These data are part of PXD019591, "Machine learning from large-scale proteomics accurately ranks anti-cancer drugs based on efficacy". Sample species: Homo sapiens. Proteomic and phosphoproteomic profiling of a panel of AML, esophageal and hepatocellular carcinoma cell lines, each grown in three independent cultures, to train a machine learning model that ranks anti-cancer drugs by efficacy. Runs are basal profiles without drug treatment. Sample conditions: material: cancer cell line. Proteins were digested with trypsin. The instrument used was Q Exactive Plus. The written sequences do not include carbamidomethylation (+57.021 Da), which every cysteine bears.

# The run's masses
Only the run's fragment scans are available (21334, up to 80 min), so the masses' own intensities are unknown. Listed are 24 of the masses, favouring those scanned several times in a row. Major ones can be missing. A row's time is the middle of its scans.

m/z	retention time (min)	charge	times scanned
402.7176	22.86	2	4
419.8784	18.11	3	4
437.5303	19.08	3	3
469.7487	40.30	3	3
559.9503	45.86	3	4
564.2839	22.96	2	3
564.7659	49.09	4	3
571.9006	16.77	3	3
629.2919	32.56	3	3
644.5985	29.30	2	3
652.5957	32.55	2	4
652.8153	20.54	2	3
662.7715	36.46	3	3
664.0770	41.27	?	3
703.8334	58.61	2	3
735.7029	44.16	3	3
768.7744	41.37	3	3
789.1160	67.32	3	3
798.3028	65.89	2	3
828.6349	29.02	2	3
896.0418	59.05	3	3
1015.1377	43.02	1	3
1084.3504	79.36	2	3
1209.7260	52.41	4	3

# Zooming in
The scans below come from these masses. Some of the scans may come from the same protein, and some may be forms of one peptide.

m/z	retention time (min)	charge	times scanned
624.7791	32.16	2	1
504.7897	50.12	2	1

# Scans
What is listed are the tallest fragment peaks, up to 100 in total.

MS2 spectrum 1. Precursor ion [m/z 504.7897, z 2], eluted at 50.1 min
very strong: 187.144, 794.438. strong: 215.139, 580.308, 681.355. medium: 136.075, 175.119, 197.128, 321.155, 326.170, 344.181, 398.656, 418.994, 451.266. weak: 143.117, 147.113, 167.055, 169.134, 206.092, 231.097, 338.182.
Peptide: no peptide assigned

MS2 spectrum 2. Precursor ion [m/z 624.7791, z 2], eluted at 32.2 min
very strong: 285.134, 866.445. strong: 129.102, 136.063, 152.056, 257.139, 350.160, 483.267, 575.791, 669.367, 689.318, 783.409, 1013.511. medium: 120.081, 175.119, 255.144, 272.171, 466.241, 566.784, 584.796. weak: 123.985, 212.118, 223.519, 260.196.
Peptide: HFT[Phospho]NSVPNPR
Est. probability: 0.95
Other contenders: n/a
Protein: Charged multivesicular body protein 7 (CHMP7, Q8WUX9)
Annotation: 175.119 (y1), 272.171 (y2), 483.267 (y4), 669.367 (y6), 783.409 (y7), 285.134 (b2), 255.144 (y2-17), 466.241 (y4-17), 866.445 (y8-98), 1013.511 (y9-98), 257.139 (a2), 575.791 (prec-98^2+), 120.081 (imm(F))

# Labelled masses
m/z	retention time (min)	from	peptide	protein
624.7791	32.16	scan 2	HFT[Phospho]NSVPNPR	CHMP7
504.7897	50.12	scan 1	unknown	-